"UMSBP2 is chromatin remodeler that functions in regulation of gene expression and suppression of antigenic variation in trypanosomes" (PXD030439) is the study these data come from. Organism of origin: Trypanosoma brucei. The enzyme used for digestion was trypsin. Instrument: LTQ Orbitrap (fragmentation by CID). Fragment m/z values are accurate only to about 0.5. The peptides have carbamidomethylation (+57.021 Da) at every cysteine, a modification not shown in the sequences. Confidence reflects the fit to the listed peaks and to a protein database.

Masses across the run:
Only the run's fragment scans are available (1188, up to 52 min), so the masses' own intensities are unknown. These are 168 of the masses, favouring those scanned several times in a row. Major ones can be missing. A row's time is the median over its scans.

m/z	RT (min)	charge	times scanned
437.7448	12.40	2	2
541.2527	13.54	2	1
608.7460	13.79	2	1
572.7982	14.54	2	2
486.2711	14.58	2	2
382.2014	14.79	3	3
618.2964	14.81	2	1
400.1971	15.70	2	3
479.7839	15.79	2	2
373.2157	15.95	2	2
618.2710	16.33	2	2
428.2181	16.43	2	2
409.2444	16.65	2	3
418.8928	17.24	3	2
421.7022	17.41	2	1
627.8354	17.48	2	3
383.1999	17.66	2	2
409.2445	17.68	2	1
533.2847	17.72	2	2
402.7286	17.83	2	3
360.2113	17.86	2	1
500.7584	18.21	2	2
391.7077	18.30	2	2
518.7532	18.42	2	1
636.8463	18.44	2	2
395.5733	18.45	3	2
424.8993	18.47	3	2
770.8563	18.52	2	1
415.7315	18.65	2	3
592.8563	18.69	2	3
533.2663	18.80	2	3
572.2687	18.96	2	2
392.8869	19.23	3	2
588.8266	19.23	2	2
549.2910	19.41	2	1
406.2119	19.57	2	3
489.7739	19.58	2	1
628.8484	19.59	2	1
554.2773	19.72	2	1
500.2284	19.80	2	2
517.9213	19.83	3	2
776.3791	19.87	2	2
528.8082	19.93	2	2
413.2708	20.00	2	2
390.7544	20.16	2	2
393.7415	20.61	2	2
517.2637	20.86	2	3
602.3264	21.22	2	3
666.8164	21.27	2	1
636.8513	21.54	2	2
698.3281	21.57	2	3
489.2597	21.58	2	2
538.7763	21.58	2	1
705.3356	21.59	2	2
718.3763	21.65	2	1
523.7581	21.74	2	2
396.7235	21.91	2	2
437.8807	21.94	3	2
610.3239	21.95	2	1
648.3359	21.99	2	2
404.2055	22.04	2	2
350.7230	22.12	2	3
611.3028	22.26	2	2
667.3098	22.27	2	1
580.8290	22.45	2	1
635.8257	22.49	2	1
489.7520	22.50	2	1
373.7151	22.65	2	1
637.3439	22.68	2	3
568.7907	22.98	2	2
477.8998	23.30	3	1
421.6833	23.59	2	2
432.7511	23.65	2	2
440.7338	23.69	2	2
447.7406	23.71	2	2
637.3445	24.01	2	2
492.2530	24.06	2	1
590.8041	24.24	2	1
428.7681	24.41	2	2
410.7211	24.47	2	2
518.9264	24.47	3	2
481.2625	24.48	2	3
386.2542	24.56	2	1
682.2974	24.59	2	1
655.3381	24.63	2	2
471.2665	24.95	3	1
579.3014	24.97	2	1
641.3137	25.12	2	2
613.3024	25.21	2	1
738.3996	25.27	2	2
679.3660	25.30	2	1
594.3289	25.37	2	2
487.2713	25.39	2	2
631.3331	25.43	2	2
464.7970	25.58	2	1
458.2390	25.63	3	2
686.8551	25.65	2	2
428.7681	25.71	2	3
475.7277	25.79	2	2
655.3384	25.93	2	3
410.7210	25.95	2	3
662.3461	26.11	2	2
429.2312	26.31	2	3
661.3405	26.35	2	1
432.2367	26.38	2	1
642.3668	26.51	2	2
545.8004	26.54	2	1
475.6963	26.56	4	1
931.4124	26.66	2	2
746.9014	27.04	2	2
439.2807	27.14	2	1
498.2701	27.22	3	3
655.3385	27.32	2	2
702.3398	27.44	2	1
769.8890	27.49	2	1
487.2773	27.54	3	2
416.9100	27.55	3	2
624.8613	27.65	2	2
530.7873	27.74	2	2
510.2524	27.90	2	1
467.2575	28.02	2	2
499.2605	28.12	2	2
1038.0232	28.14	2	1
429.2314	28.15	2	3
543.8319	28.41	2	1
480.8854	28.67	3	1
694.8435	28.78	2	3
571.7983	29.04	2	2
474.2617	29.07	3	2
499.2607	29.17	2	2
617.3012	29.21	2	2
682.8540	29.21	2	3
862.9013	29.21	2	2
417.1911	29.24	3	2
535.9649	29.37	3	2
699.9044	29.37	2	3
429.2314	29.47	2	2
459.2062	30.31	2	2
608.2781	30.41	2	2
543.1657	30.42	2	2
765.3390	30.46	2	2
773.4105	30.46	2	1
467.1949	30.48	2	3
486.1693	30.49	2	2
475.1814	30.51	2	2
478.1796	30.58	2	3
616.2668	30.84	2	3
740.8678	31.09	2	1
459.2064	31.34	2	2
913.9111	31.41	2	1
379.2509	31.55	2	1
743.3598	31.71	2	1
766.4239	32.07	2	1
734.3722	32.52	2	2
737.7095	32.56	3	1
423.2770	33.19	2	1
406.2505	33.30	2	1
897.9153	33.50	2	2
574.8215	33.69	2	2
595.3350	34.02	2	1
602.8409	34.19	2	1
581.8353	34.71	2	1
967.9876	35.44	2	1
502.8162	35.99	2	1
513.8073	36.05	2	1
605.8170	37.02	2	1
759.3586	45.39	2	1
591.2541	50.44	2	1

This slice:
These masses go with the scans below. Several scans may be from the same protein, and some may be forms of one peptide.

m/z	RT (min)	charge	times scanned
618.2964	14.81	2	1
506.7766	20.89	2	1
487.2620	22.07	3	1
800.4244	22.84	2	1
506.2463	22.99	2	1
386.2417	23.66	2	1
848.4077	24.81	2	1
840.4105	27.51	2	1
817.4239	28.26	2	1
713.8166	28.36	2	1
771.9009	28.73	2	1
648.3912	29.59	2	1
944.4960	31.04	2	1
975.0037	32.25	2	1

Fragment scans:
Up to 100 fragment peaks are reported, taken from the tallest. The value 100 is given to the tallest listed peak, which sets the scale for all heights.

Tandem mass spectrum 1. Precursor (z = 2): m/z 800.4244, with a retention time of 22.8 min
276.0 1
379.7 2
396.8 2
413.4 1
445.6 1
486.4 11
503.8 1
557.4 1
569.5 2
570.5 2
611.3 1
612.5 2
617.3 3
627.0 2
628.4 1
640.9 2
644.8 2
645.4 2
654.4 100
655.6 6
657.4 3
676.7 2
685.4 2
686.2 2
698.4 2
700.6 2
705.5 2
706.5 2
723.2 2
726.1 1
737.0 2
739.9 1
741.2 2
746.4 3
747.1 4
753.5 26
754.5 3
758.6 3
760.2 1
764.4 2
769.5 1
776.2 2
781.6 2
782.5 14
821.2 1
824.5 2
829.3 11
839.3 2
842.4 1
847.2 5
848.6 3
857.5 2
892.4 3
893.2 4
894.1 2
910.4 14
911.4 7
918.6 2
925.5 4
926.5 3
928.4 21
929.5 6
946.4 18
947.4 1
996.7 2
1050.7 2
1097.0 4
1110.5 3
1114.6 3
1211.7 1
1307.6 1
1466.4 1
Assignment: ETASTNATAVPAPITR
ID confidence: near certain, 99%
Annotated peaks: y4 at 486.4 | y6 at 654.4 | y7 at 753.5 | y9 at 925.5 | y11 at 1110.5 | y14^2+ at 685.4 | b8 at 776.2 | b9 at 847.2 | b10 at 946.4 | b12 at 1114.6 | y13-H2O^2+ at 640.9 | b7-H2O at 657.4 | b9-H2O at 829.3 | b10-H2O at 928.4 | y7 13C at 754.5 | y9 13C at 926.5 | b10 13C at 947.4

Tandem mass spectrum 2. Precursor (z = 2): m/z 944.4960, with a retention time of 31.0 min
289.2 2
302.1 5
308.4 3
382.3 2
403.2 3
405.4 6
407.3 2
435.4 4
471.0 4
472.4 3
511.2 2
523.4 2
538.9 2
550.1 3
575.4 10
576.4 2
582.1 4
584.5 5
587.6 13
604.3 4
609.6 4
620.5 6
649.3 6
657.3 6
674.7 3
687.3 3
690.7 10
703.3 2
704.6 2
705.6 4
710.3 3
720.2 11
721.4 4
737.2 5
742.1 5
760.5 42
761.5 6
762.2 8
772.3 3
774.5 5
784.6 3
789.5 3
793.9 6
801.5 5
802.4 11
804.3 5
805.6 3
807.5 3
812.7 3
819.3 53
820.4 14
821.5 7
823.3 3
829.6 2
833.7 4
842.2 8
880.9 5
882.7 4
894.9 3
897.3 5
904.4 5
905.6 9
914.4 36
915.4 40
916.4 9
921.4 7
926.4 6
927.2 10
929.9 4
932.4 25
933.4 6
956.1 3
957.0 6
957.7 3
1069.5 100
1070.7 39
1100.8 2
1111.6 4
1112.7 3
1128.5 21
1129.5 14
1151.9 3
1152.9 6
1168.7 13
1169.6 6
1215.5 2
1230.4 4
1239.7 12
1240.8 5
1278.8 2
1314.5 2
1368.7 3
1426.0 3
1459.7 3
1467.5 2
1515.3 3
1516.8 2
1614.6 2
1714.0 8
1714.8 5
Assignment: VFCGGQAVLPVGQSDVVR
ID confidence: near certain, 99%
Annotated peaks: y5 at 575.4 | y7 at 760.5 | y10 at 1069.5 | y11 at 1168.7 | y12 at 1239.7 | b3 at 407.3 | b6 at 649.3 | b7 at 720.2 | b8 at 819.3 | b9 at 932.4 | b11 at 1128.5 | b17 at 1714.0 | y8-NH3 at 842.2 | b8-NH3 at 802.4 | b9-H2O at 914.4 | b9-NH3 at 915.4 | b11-NH3 at 1111.6 | y5 13C at 576.4 | b7 13C at 721.4 | y7 13C at 761.5 | b8 13C at 820.4 | b9-NH3 13C at 916.4 | b9 13C at 933.4 | y10 13C at 1070.7 | b11-NH3 13C at 1112.7 | b11 13C at 1129.5 | y11 13C at 1169.6 | y12 13C at 1240.8 | b17 13C at 1714.8

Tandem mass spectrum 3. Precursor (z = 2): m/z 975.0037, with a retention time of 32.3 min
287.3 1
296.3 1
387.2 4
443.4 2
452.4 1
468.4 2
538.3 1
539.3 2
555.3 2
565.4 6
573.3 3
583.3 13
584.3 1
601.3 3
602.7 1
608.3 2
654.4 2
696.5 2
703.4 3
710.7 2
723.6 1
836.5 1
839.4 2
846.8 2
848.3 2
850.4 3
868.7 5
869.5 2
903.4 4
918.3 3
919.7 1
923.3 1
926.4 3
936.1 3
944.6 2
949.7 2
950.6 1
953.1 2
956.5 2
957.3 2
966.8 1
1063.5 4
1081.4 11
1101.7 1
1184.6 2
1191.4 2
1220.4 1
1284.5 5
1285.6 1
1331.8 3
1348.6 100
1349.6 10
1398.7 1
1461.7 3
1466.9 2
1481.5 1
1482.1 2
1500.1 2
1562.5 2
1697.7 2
Assignment: LGTDTIPGIVIM(ox)NGTSESK
ID confidence: near certain, 99%
Annotated peaks: y6 at 608.3 | y10 at 1081.4 | y13 at 1348.6 | y14 at 1461.7 | y18^2+ at 918.3 | b4 at 387.2 | b6 at 601.3 | b9 at 868.7 | b14 at 1398.7 | b6-H2O at 583.3 | b9-H2O at 850.4 | b10-H2O at 949.7 | b17-H2O at 1697.7 | a6 at 573.3 | b6-H2O 13C at 584.3 | b10-H2O 13C at 950.6 | y13 13C at 1349.6

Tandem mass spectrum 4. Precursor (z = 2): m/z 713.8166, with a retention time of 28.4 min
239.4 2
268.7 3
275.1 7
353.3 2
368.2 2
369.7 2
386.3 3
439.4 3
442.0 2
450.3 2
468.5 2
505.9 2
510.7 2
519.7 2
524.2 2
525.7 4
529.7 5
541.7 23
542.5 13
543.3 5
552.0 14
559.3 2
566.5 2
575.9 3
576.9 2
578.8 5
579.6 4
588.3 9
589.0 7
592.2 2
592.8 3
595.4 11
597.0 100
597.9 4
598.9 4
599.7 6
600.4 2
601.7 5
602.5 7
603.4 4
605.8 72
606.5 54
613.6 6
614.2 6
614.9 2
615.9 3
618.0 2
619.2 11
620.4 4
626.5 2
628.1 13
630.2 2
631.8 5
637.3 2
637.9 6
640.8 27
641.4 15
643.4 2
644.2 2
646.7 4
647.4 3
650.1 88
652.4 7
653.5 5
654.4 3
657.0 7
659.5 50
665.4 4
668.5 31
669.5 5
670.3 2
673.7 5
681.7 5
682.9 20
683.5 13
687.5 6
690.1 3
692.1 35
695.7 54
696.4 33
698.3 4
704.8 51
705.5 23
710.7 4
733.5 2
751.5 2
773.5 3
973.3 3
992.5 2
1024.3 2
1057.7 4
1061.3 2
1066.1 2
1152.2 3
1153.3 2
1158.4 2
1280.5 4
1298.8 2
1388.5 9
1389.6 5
Assignment: no reliable match

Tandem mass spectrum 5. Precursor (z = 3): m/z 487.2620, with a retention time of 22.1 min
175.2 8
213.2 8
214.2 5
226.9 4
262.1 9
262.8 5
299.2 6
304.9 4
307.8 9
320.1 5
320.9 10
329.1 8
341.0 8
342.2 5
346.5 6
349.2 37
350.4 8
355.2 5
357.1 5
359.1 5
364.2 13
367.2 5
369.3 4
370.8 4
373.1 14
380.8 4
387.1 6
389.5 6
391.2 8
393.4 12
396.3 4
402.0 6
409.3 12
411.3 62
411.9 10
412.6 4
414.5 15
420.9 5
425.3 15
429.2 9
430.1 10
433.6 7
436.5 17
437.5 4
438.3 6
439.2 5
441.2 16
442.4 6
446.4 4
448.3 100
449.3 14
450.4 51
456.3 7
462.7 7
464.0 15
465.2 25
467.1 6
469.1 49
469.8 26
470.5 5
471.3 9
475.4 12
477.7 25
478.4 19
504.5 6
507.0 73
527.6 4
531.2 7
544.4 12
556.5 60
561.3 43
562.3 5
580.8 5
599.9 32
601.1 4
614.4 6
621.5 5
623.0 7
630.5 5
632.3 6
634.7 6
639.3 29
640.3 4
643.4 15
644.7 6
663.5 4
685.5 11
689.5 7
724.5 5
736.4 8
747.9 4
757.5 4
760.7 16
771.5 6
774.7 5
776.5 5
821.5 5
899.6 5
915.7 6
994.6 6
Assignment: RPAAGADPYLVSSR
ID confidence: near certain, 99%
Annotated peaks: y1 at 175.2 | y2 at 262.1 | y3 at 349.2 | y4 at 448.3 | y5 at 561.3 | y6 at 724.5 | y7 at 821.5 | y7^2+ at 411.3 | y8^2+ at 469.1 | b4 at 396.3 | b7 at 639.3 | b8 at 736.4 | b9 at 899.6 | b9^2+ at 450.4 | b10^2+ at 507.0 | b11^2+ at 556.5 | b12^2+ at 599.9 | y5-NH3 at 544.4 | b9-H2O^2+ at 441.2 | a5 at 425.3 | b13^2+ or y13-H2O^2+ at 643.4 | y3 13C at 350.4 | y4 13C at 449.3 | y5 13C at 562.3 | b7 13C at 640.3

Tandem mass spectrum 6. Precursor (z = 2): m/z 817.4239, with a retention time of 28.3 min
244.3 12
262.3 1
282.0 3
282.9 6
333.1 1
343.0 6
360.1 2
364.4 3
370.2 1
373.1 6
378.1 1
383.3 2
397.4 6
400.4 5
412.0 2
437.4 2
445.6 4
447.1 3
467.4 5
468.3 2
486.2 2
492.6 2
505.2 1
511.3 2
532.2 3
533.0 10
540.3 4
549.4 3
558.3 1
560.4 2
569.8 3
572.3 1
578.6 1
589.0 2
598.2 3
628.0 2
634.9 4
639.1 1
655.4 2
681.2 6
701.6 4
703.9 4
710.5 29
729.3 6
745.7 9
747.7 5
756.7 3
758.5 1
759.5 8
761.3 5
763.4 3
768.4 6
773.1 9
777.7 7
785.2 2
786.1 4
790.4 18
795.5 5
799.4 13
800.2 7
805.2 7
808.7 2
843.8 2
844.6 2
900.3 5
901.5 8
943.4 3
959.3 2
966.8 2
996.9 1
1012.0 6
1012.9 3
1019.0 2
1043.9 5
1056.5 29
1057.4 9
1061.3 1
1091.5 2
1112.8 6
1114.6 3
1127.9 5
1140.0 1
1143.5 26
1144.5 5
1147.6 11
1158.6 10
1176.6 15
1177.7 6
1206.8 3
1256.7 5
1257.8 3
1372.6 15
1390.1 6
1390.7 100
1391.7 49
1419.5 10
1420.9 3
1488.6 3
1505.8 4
Assignment: TIYISPDDLEKDPK
ID confidence: near certain, 99%
Annotated peaks: y2 at 244.3 | y6 at 729.3 | y9 at 1056.5 | y10 at 1143.5 | y11 at 1256.7 | y12 at 1419.5 | y12^2+ at 710.5 | b7 at 790.4 | b10 at 1147.6 | b12 at 1390.7 | y5-H2O at 598.2 | b5-H2O at 560.4 | b12-H2O at 1372.6 | y9 13C at 1057.4 | y10 13C at 1144.5 | b12 13C at 1391.7

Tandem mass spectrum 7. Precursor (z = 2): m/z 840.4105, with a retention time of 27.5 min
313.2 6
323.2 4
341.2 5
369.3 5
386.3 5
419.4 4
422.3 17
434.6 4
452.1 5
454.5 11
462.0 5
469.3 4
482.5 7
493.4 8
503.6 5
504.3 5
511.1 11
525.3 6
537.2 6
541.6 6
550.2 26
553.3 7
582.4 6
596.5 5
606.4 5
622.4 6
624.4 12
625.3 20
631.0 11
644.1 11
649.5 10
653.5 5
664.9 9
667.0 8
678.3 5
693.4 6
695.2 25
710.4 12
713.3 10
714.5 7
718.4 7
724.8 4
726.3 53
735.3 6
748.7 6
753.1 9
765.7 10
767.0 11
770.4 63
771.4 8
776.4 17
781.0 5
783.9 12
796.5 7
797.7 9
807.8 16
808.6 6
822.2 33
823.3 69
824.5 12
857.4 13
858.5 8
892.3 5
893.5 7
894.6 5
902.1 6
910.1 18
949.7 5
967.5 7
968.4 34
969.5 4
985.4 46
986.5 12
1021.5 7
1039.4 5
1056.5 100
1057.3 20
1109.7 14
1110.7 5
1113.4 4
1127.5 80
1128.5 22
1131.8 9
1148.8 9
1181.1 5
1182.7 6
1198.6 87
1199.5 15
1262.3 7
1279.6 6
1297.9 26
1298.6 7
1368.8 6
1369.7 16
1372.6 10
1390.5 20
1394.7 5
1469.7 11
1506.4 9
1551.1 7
Assignment: IPTAVAAAQSGYMEDR
ID confidence: near certain, 99%
Annotated peaks: y3 at 419.4 | y4 at 550.2 | y5 at 713.3 | y6 at 770.4 | y7 at 857.4 | y8 at 985.4 | y8^2+ at 493.4 | y9 at 1056.5 | y10 at 1127.5 | y11 at 1198.6 | y12^2+ at 649.5 | y13 at 1368.8 | y14 at 1469.7 | y15^2+ at 783.9 | b5 at 482.5 | b6 at 553.3 | b7 at 624.4 | b9 at 823.3 | b14 at 1390.5 | y8-NH3 at 968.4 | y9-NH3 at 1039.4 | y12-H2O at 1279.6 | b7-H2O at 606.4 | b10-NH3 at 893.5 | b11-H2O at 949.7 | b12-NH3 at 1113.4 | b14-H2O at 1372.6 | a6 at 525.3 | a7 at 596.5 | y5-H2O or b8 at 695.2 | y6 13C at 771.4 | y7 13C at 858.5 | b10-NH3 13C at 894.6 | y8-NH3 13C at 969.5 | y8 13C at 986.5 | y9 13C at 1057.3 | y10 13C at 1128.5 | y11 13C at 1199.5

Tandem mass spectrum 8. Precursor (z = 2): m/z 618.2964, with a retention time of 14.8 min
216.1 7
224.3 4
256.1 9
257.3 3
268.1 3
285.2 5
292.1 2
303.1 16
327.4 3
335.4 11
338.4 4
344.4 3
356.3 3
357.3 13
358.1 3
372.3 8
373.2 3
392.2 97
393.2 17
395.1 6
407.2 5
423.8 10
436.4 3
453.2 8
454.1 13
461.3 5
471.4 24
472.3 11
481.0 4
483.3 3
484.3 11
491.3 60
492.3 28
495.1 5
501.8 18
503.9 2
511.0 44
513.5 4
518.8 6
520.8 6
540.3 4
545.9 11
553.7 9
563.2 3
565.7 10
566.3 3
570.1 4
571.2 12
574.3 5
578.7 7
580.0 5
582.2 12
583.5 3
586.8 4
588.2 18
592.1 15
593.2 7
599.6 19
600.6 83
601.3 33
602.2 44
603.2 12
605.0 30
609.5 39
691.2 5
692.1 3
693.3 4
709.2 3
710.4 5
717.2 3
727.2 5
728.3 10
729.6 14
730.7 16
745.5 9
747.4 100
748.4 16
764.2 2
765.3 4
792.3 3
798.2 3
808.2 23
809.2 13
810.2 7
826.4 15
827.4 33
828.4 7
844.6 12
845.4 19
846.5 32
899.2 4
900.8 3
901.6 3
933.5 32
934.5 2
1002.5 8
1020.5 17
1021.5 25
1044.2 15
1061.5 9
Assignment: TNSSVQQVGCR
ID confidence: near certain, 99%
Annotated peaks: y3 at 392.2 | y4 at 491.3 | y6 at 747.4 | y7 at 846.5 | y7^2+ at 423.8 | y8 at 933.5 | y9 at 1020.5 | y9^2+ at 511.0 | b2 at 216.1 | b3 at 303.1 | b7 at 745.5 | b9 at 901.6 | b10 at 1061.5 | y9-H2O at 1002.5 | b3-H2O at 285.2 | b7-NH3 at 728.3 | b8-H2O at 826.4 | b8-NH3 at 827.4 | a5 at 461.3 | prec-H2O^2+ at 609.5 | y3 13C at 393.2 | y6 13C at 748.4 | b8-NH3 13C at 828.4 | y8 13C at 934.5

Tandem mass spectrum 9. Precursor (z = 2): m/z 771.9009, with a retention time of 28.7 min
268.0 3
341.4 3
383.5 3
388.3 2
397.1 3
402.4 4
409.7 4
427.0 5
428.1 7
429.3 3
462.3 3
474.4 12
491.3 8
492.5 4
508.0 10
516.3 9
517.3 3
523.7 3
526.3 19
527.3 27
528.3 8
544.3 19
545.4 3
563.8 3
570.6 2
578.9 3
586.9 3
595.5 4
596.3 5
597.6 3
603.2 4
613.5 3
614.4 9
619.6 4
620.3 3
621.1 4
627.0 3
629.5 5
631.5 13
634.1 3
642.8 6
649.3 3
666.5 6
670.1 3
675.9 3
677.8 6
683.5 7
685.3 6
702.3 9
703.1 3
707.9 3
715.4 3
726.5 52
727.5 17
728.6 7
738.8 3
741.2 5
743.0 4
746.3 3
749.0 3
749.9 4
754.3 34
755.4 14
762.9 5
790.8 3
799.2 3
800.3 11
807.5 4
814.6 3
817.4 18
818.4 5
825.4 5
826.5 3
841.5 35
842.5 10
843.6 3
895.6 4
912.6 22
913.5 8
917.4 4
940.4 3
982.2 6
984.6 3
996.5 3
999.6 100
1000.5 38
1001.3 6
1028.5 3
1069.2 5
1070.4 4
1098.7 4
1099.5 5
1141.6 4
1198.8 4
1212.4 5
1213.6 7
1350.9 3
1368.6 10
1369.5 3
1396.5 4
Assignment: STAANVSADPLNNLR
ID confidence: near certain, 99%
Annotated peaks: y3 at 402.4 | y4 at 516.3 | y5 at 629.5 | y6 at 726.5 | y7 at 841.5 | y8 at 912.6 | y9 at 999.6 | y10 at 1098.7 | b6 at 544.3 | b7 at 631.5 | b8 at 702.3 | b9 at 817.4 | b12 at 1141.6 | b14 at 1368.6 | b5-NH3 at 428.1 | b6-H2O at 526.3 | b6-NH3 at 527.3 | b7-NH3 at 614.4 | b8-NH3 at 685.3 | b9-NH3 at 800.3 | y4 13C at 517.3 | b6-NH3 13C at 528.3 | b6 13C at 545.4 | b8 13C at 703.1 | y6 13C at 727.5 | b9 13C at 818.4 | y7 13C at 842.5 | y8 13C at 913.5 | y9 13C at 1000.5 | b14 13C at 1369.5

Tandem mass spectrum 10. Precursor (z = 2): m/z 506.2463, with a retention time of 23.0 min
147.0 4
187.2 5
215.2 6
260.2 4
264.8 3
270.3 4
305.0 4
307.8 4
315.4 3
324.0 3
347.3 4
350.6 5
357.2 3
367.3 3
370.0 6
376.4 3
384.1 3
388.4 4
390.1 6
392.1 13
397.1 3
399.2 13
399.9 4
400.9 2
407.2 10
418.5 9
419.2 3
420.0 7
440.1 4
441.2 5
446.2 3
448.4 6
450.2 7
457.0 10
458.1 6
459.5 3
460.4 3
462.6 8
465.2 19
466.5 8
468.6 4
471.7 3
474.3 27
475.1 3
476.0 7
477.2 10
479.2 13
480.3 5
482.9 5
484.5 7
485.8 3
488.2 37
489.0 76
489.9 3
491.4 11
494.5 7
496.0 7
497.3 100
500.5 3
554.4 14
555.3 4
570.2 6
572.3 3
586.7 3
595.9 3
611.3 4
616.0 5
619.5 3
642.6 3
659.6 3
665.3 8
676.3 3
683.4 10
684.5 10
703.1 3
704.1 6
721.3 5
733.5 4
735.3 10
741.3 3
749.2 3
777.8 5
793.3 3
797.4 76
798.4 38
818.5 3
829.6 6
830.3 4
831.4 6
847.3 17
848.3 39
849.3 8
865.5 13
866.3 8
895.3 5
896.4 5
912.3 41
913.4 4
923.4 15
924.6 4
Assignment: VDNEM(ox)FLK
ID confidence: near certain, 99%
Annotated peaks: y2 at 260.2 | y3 at 407.2 | y4 at 554.4 | y5 at 683.4 | y6 at 797.4 | y6^2+ at 399.2 | y7 at 912.3 | y7^2+ at 457.0 | b2 at 215.2 | b7 at 865.5 | b4-NH3 at 441.2 | b6-NH3 at 735.3 | b7-H2O at 847.3 | b7-NH3 at 848.3 | a2 at 187.2 | prec-H2O^2+ at 497.3 | y4 13C at 555.3 | y6 13C at 798.4 | b7-NH3 13C at 849.3 | b7 13C at 866.3 | y7 13C at 913.4

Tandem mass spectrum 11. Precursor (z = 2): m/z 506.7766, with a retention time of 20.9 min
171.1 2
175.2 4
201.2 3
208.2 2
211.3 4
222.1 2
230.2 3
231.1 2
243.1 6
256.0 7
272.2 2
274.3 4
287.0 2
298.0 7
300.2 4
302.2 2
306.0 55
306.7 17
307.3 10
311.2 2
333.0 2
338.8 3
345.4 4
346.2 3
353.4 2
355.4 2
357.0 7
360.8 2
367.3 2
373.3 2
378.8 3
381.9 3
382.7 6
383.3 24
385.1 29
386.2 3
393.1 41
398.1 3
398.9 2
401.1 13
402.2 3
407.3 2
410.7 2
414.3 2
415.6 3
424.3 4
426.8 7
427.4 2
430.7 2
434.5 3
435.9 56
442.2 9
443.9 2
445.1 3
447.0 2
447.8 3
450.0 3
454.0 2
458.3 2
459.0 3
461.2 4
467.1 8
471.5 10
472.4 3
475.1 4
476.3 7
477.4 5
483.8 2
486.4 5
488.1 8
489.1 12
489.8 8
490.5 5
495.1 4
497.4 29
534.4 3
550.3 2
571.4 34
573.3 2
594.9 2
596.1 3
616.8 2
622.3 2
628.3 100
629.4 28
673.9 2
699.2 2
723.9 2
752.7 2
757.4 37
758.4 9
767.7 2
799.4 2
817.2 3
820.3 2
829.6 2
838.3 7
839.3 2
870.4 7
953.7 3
Assignment: AALEGPEAVR
ID confidence: near certain, 99%
Annotated peaks: y1 at 175.2 | y2 at 274.3 | y5 at 571.4 | y6 at 628.3 | y7 at 757.4 | y8 at 870.4 | y8^2+ at 435.9 | y9^2+ at 471.5 | b4 at 385.1 | b5 at 442.2 | b5-H2O at 424.3 | b4 13C at 386.2 | y6 13C at 629.4 | y7 13C at 758.4

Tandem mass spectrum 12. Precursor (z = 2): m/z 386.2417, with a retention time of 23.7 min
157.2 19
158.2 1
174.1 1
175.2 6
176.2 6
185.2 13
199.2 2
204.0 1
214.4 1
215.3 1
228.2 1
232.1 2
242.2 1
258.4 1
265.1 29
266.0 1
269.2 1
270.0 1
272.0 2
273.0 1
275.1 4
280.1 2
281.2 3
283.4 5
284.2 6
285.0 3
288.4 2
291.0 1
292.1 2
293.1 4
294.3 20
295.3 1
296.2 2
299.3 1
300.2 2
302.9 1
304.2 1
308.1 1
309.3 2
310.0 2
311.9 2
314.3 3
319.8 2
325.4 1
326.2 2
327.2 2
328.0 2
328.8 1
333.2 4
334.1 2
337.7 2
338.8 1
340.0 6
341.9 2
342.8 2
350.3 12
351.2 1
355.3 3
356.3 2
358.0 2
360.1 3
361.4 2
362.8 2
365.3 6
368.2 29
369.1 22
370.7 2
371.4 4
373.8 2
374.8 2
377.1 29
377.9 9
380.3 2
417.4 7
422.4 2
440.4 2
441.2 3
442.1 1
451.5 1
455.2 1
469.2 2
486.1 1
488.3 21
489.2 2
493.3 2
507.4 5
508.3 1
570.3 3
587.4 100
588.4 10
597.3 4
Assignment: AIVAELR
ID confidence: very likely, 85%
Annotated peaks: y1 at 175.2 | y3 at 417.4 | y4 at 488.3 | y5 at 587.4 | y5^2+ at 294.3 | b2 at 185.2 | b3 at 284.2 | b4 at 355.3 | a2 or y1-H2O at 157.2 | y4 13C at 489.2 | y5 13C at 588.4

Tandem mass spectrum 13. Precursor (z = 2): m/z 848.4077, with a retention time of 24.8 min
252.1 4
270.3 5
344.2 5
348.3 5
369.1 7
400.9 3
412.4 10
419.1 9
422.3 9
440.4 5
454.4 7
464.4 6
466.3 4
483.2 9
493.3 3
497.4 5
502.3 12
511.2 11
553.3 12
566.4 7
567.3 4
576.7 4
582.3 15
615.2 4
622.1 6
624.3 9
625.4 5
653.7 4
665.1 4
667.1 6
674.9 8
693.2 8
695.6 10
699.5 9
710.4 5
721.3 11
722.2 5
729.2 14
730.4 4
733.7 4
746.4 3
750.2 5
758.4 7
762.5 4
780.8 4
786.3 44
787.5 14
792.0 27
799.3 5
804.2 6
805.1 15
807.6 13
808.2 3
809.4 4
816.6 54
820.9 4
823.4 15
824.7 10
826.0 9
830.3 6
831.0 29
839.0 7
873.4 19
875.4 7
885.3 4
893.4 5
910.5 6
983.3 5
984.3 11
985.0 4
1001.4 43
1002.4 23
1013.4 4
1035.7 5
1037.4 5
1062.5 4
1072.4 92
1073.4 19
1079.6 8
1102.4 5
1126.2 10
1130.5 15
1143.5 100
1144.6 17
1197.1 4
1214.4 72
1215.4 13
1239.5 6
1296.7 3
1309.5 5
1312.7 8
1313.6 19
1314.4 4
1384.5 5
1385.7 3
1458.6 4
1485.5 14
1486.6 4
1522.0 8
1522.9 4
Compared with scan 7, the neutral mass is about 15.99 Da heavier. Shared peaks include scan 7's b6, b7, b9 and y3. Shifted by that mass: that scan's y5 to 729.2, y6 to 786.3, y7 to 873.4, y8 to 1001.4, y9 to 1072.4.
Assignment: IPTAVAAAQSGYM(ox)EDR
ID confidence: near certain, 99%
Annotated peaks: y3 at 419.1 | y5 at 729.2 | y6 at 786.3 | y7 at 873.4 | y8 at 1001.4 | y9 at 1072.4 | y10 at 1143.5 | y11 at 1214.4 | y12 at 1313.6 | y13 at 1384.5 | y14 at 1485.5 | y15^2+ at 792.0 | b6 at 553.3 | b7 at 624.3 | b9 at 823.4 | b10 at 910.5 | b12 at 1130.5 | y8-H2O at 983.3 | y8-NH3 at 984.3 | b5-H2O at 464.4 | b10-NH3 at 893.4 | a5 at 454.4 | b7 13C at 625.4 | y5 13C at 730.4 | y6 13C at 787.5 | y8 13C at 1002.4 | y9 13C at 1073.4 | y10 13C at 1144.6 | y11 13C at 1215.4 | y13 13C at 1385.7 | y14 13C at 1486.6

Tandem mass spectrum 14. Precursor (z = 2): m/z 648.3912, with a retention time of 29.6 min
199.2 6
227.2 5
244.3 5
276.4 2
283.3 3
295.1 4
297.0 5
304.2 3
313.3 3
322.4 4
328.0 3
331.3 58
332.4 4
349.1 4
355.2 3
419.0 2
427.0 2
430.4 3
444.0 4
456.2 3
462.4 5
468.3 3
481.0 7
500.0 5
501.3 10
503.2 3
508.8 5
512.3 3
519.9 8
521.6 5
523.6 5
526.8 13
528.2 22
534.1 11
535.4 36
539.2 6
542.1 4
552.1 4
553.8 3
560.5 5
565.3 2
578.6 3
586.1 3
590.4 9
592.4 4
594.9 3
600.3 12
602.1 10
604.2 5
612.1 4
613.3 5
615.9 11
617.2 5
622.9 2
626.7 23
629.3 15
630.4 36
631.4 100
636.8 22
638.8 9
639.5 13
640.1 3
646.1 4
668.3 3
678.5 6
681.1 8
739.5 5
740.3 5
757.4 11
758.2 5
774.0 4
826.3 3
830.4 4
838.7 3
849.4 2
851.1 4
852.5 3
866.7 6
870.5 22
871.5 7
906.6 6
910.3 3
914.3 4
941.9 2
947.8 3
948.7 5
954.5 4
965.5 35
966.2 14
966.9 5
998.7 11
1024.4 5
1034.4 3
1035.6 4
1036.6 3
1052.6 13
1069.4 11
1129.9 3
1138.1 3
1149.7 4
Assignment: LLAQIQQAVSPK
ID confidence: near certain, 99%
Annotated peaks: y2 at 244.3 | y3 at 331.3 | y4 at 430.4 | y5 at 501.3 | y6 at 629.3 | y7 at 757.4 | y8 at 870.5 | y9 at 998.7 | y10 at 1069.4 | y10^2+ at 535.4 | b5 at 539.2 | b9 at 965.5 | b10 at 1052.6 | b11 at 1149.7 | y8-H2O at 852.5 | b8-NH3 at 849.4 | b10-NH3 at 1035.6 | a2 at 199.2 | prec-H2O^2+ at 639.5 | y7 13C at 758.2 | y8 13C at 871.5 | b10-NH3 13C at 1036.6

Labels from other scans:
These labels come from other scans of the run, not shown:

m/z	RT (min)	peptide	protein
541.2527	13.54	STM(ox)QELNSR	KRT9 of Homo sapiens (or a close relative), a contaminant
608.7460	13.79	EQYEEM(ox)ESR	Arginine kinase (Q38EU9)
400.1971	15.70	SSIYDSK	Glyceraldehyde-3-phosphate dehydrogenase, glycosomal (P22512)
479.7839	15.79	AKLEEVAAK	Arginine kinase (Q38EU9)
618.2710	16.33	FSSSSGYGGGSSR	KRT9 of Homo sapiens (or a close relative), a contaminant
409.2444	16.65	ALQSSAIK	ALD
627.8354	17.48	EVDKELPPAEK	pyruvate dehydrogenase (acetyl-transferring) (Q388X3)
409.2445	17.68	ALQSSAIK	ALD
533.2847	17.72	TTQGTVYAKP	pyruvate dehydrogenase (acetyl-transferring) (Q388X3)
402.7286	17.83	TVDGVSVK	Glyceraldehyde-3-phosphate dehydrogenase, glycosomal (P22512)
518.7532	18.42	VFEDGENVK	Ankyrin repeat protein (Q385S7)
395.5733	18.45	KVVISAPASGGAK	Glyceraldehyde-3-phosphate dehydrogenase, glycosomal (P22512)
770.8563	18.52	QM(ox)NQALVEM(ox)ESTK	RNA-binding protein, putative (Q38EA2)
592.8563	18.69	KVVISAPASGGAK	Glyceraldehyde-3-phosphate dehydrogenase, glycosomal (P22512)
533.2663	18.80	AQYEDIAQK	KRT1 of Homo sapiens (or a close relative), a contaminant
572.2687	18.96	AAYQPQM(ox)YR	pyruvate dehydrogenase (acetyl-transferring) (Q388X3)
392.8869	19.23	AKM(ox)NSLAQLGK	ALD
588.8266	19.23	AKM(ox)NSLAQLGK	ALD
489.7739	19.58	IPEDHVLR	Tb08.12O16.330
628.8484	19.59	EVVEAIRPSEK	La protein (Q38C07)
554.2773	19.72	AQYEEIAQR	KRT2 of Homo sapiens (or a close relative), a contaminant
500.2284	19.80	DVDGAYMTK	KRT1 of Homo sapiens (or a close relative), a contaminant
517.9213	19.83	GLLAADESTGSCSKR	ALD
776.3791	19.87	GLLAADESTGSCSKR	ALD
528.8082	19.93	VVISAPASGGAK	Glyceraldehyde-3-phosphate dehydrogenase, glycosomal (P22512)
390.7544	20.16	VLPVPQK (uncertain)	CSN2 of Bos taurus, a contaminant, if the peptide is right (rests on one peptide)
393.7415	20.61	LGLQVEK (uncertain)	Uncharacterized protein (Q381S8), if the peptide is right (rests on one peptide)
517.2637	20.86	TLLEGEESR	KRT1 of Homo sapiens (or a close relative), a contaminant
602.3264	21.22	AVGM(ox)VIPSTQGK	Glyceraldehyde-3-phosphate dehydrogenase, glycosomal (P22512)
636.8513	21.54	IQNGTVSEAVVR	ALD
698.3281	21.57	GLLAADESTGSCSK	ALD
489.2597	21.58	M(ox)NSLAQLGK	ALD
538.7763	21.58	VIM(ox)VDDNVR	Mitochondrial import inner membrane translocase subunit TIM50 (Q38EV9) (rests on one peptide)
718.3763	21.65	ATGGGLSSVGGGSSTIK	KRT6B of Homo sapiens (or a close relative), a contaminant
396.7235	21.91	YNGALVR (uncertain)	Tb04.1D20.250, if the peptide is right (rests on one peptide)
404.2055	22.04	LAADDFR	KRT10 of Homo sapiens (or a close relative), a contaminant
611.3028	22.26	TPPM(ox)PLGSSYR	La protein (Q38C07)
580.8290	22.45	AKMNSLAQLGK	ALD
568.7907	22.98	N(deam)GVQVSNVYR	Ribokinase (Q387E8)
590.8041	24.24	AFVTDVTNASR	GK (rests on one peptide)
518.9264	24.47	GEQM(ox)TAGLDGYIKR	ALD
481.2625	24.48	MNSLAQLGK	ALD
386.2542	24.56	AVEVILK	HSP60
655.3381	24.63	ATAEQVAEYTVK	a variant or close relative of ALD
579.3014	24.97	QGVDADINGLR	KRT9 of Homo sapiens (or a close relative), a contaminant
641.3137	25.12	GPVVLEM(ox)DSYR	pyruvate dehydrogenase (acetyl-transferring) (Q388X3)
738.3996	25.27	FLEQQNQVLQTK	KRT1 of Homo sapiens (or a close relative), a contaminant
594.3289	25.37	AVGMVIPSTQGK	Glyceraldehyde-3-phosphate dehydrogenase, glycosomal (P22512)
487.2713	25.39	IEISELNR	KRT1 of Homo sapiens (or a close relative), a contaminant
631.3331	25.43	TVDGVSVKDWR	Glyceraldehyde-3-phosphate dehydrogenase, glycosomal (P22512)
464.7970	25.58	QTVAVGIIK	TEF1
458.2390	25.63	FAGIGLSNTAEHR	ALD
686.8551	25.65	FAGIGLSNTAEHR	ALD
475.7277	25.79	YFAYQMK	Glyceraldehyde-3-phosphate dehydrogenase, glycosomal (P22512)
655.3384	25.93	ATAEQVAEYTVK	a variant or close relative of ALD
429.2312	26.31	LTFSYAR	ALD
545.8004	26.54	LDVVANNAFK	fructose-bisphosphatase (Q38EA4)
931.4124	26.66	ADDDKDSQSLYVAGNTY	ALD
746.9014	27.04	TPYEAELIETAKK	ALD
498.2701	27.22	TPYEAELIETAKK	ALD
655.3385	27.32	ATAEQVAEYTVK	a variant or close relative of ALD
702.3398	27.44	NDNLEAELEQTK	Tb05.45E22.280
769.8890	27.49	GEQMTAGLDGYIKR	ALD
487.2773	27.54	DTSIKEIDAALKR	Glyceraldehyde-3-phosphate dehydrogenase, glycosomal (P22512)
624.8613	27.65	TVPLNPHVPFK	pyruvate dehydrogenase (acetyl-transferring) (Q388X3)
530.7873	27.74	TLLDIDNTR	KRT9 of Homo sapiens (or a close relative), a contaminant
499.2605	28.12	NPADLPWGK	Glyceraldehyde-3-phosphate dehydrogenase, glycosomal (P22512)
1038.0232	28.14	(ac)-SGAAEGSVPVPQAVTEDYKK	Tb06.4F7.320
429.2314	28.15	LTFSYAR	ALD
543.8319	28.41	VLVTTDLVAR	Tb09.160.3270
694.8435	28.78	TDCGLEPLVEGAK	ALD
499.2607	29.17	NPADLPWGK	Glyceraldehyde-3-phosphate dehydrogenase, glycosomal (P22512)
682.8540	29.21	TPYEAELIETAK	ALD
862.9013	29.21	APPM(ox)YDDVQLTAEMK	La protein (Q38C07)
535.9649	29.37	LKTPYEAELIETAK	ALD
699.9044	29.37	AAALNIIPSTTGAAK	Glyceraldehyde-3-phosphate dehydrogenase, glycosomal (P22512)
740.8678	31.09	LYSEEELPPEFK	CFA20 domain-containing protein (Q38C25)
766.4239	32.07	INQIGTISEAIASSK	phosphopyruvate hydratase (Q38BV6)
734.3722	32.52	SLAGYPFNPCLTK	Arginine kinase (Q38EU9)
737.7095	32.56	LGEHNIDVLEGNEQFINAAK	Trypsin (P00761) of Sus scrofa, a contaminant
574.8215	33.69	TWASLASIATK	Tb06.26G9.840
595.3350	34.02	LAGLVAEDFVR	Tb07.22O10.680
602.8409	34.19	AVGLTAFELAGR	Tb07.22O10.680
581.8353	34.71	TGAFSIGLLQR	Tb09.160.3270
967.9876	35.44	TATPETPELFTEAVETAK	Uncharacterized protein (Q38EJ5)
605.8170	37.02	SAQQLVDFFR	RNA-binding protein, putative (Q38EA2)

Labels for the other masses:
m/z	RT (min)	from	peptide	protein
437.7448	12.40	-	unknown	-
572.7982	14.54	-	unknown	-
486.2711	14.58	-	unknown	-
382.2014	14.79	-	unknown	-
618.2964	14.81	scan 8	TNSSVQQVGCR	Tb07.27E10.120
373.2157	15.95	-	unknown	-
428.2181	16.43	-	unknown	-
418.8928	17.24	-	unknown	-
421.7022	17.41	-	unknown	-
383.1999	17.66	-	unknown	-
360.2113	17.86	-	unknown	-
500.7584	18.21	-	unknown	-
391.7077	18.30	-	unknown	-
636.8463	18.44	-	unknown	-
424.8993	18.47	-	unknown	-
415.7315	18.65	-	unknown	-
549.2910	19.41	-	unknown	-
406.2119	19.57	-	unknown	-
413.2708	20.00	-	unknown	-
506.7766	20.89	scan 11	AALEGPEAVR	Isopentenyl-diphosphate delta-isomerase, putative (Q38E87)
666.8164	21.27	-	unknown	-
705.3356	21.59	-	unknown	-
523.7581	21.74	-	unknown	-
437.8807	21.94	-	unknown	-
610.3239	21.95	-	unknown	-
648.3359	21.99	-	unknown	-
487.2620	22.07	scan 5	RPAAGADPYLVSSR	Tb07.27E10.120
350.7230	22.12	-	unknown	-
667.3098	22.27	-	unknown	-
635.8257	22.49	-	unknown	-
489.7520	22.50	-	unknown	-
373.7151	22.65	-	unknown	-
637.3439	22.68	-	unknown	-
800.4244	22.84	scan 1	ETASTNATAVPAPITR	Uncharacterized protein (Q38EJ5)
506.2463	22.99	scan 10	VDNEM(ox)FLK	Tb07.26A24.720
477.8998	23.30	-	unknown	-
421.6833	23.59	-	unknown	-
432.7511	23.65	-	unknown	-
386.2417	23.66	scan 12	AIVAELR	Uncharacterized protein (Q38EJ5)
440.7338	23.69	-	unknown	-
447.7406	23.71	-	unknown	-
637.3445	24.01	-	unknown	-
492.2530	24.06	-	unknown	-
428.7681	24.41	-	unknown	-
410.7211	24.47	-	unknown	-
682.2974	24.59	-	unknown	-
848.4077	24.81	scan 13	IPTAVAAAQSGYM(ox)EDR	Tb07.27E10.120
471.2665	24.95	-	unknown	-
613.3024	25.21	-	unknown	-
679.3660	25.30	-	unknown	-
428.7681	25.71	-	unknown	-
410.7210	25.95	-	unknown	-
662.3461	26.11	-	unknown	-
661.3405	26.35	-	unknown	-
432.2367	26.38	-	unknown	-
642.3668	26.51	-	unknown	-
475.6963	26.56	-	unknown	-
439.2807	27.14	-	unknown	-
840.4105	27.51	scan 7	IPTAVAAAQSGYMEDR	Tb07.27E10.120
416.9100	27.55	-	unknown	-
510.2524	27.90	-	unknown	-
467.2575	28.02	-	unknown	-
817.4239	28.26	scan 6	TIYISPDDLEKDPK	Tb07.27E10.120
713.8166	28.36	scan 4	unknown	-
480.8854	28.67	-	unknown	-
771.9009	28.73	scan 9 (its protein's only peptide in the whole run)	STAANVSADPLNNLR	Tb07.8P12.350 (rests on one peptide)
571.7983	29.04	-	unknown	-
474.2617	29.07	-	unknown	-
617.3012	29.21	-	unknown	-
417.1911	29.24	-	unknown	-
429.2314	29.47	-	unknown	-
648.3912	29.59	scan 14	LLAQIQQAVSPK	Tb07.27M11.560
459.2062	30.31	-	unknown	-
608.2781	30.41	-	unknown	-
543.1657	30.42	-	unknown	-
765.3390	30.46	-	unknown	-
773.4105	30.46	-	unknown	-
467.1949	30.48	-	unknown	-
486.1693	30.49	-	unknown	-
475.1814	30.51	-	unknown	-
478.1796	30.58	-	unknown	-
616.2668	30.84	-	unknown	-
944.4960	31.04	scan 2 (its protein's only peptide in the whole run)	VFCGGQAVLPVGQSDVVR	Casein kinase II subunit beta (Q383J7) (rests on one peptide)
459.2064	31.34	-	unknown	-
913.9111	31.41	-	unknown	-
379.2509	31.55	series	likely an ethoxylated polymer, in a series with steps of C2H4O	-
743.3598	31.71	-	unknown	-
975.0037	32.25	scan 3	LGTDTIPGIVIM(ox)NGTSESK	Tb07.26A24.720
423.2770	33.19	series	likely an ethoxylated polymer, in a series with steps of C2H4O	-
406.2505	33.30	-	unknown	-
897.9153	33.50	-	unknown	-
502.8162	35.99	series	likely an ethoxylated polymer, in a series with steps of C2H4O	-
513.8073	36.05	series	likely an ethoxylated polymer, in a series with steps of C2H4O	-
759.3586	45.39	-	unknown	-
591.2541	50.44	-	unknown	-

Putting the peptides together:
- Scans 1 and 12: 2 peptides of Uncharacterized protein (Tb09.160.5530, Q38EJ5). These scans cover residues 119-134 and 337-343 of its 346 residues.
- Scans 3 and 10: 2 peptides of Nucleoside hydrolase, putative (Tb07.26A24.720, Q57X73). These scans cover residues 151-169 and 340-347 of its 357 residues.
- Scans 5, 6, 7, 8 and 13: 4 peptides of glutamine synthetase (Tb07.27E10.120, Q57ZJ2). These scans cover residues 42-52, 73-86 and 361-390 of its 421 residues.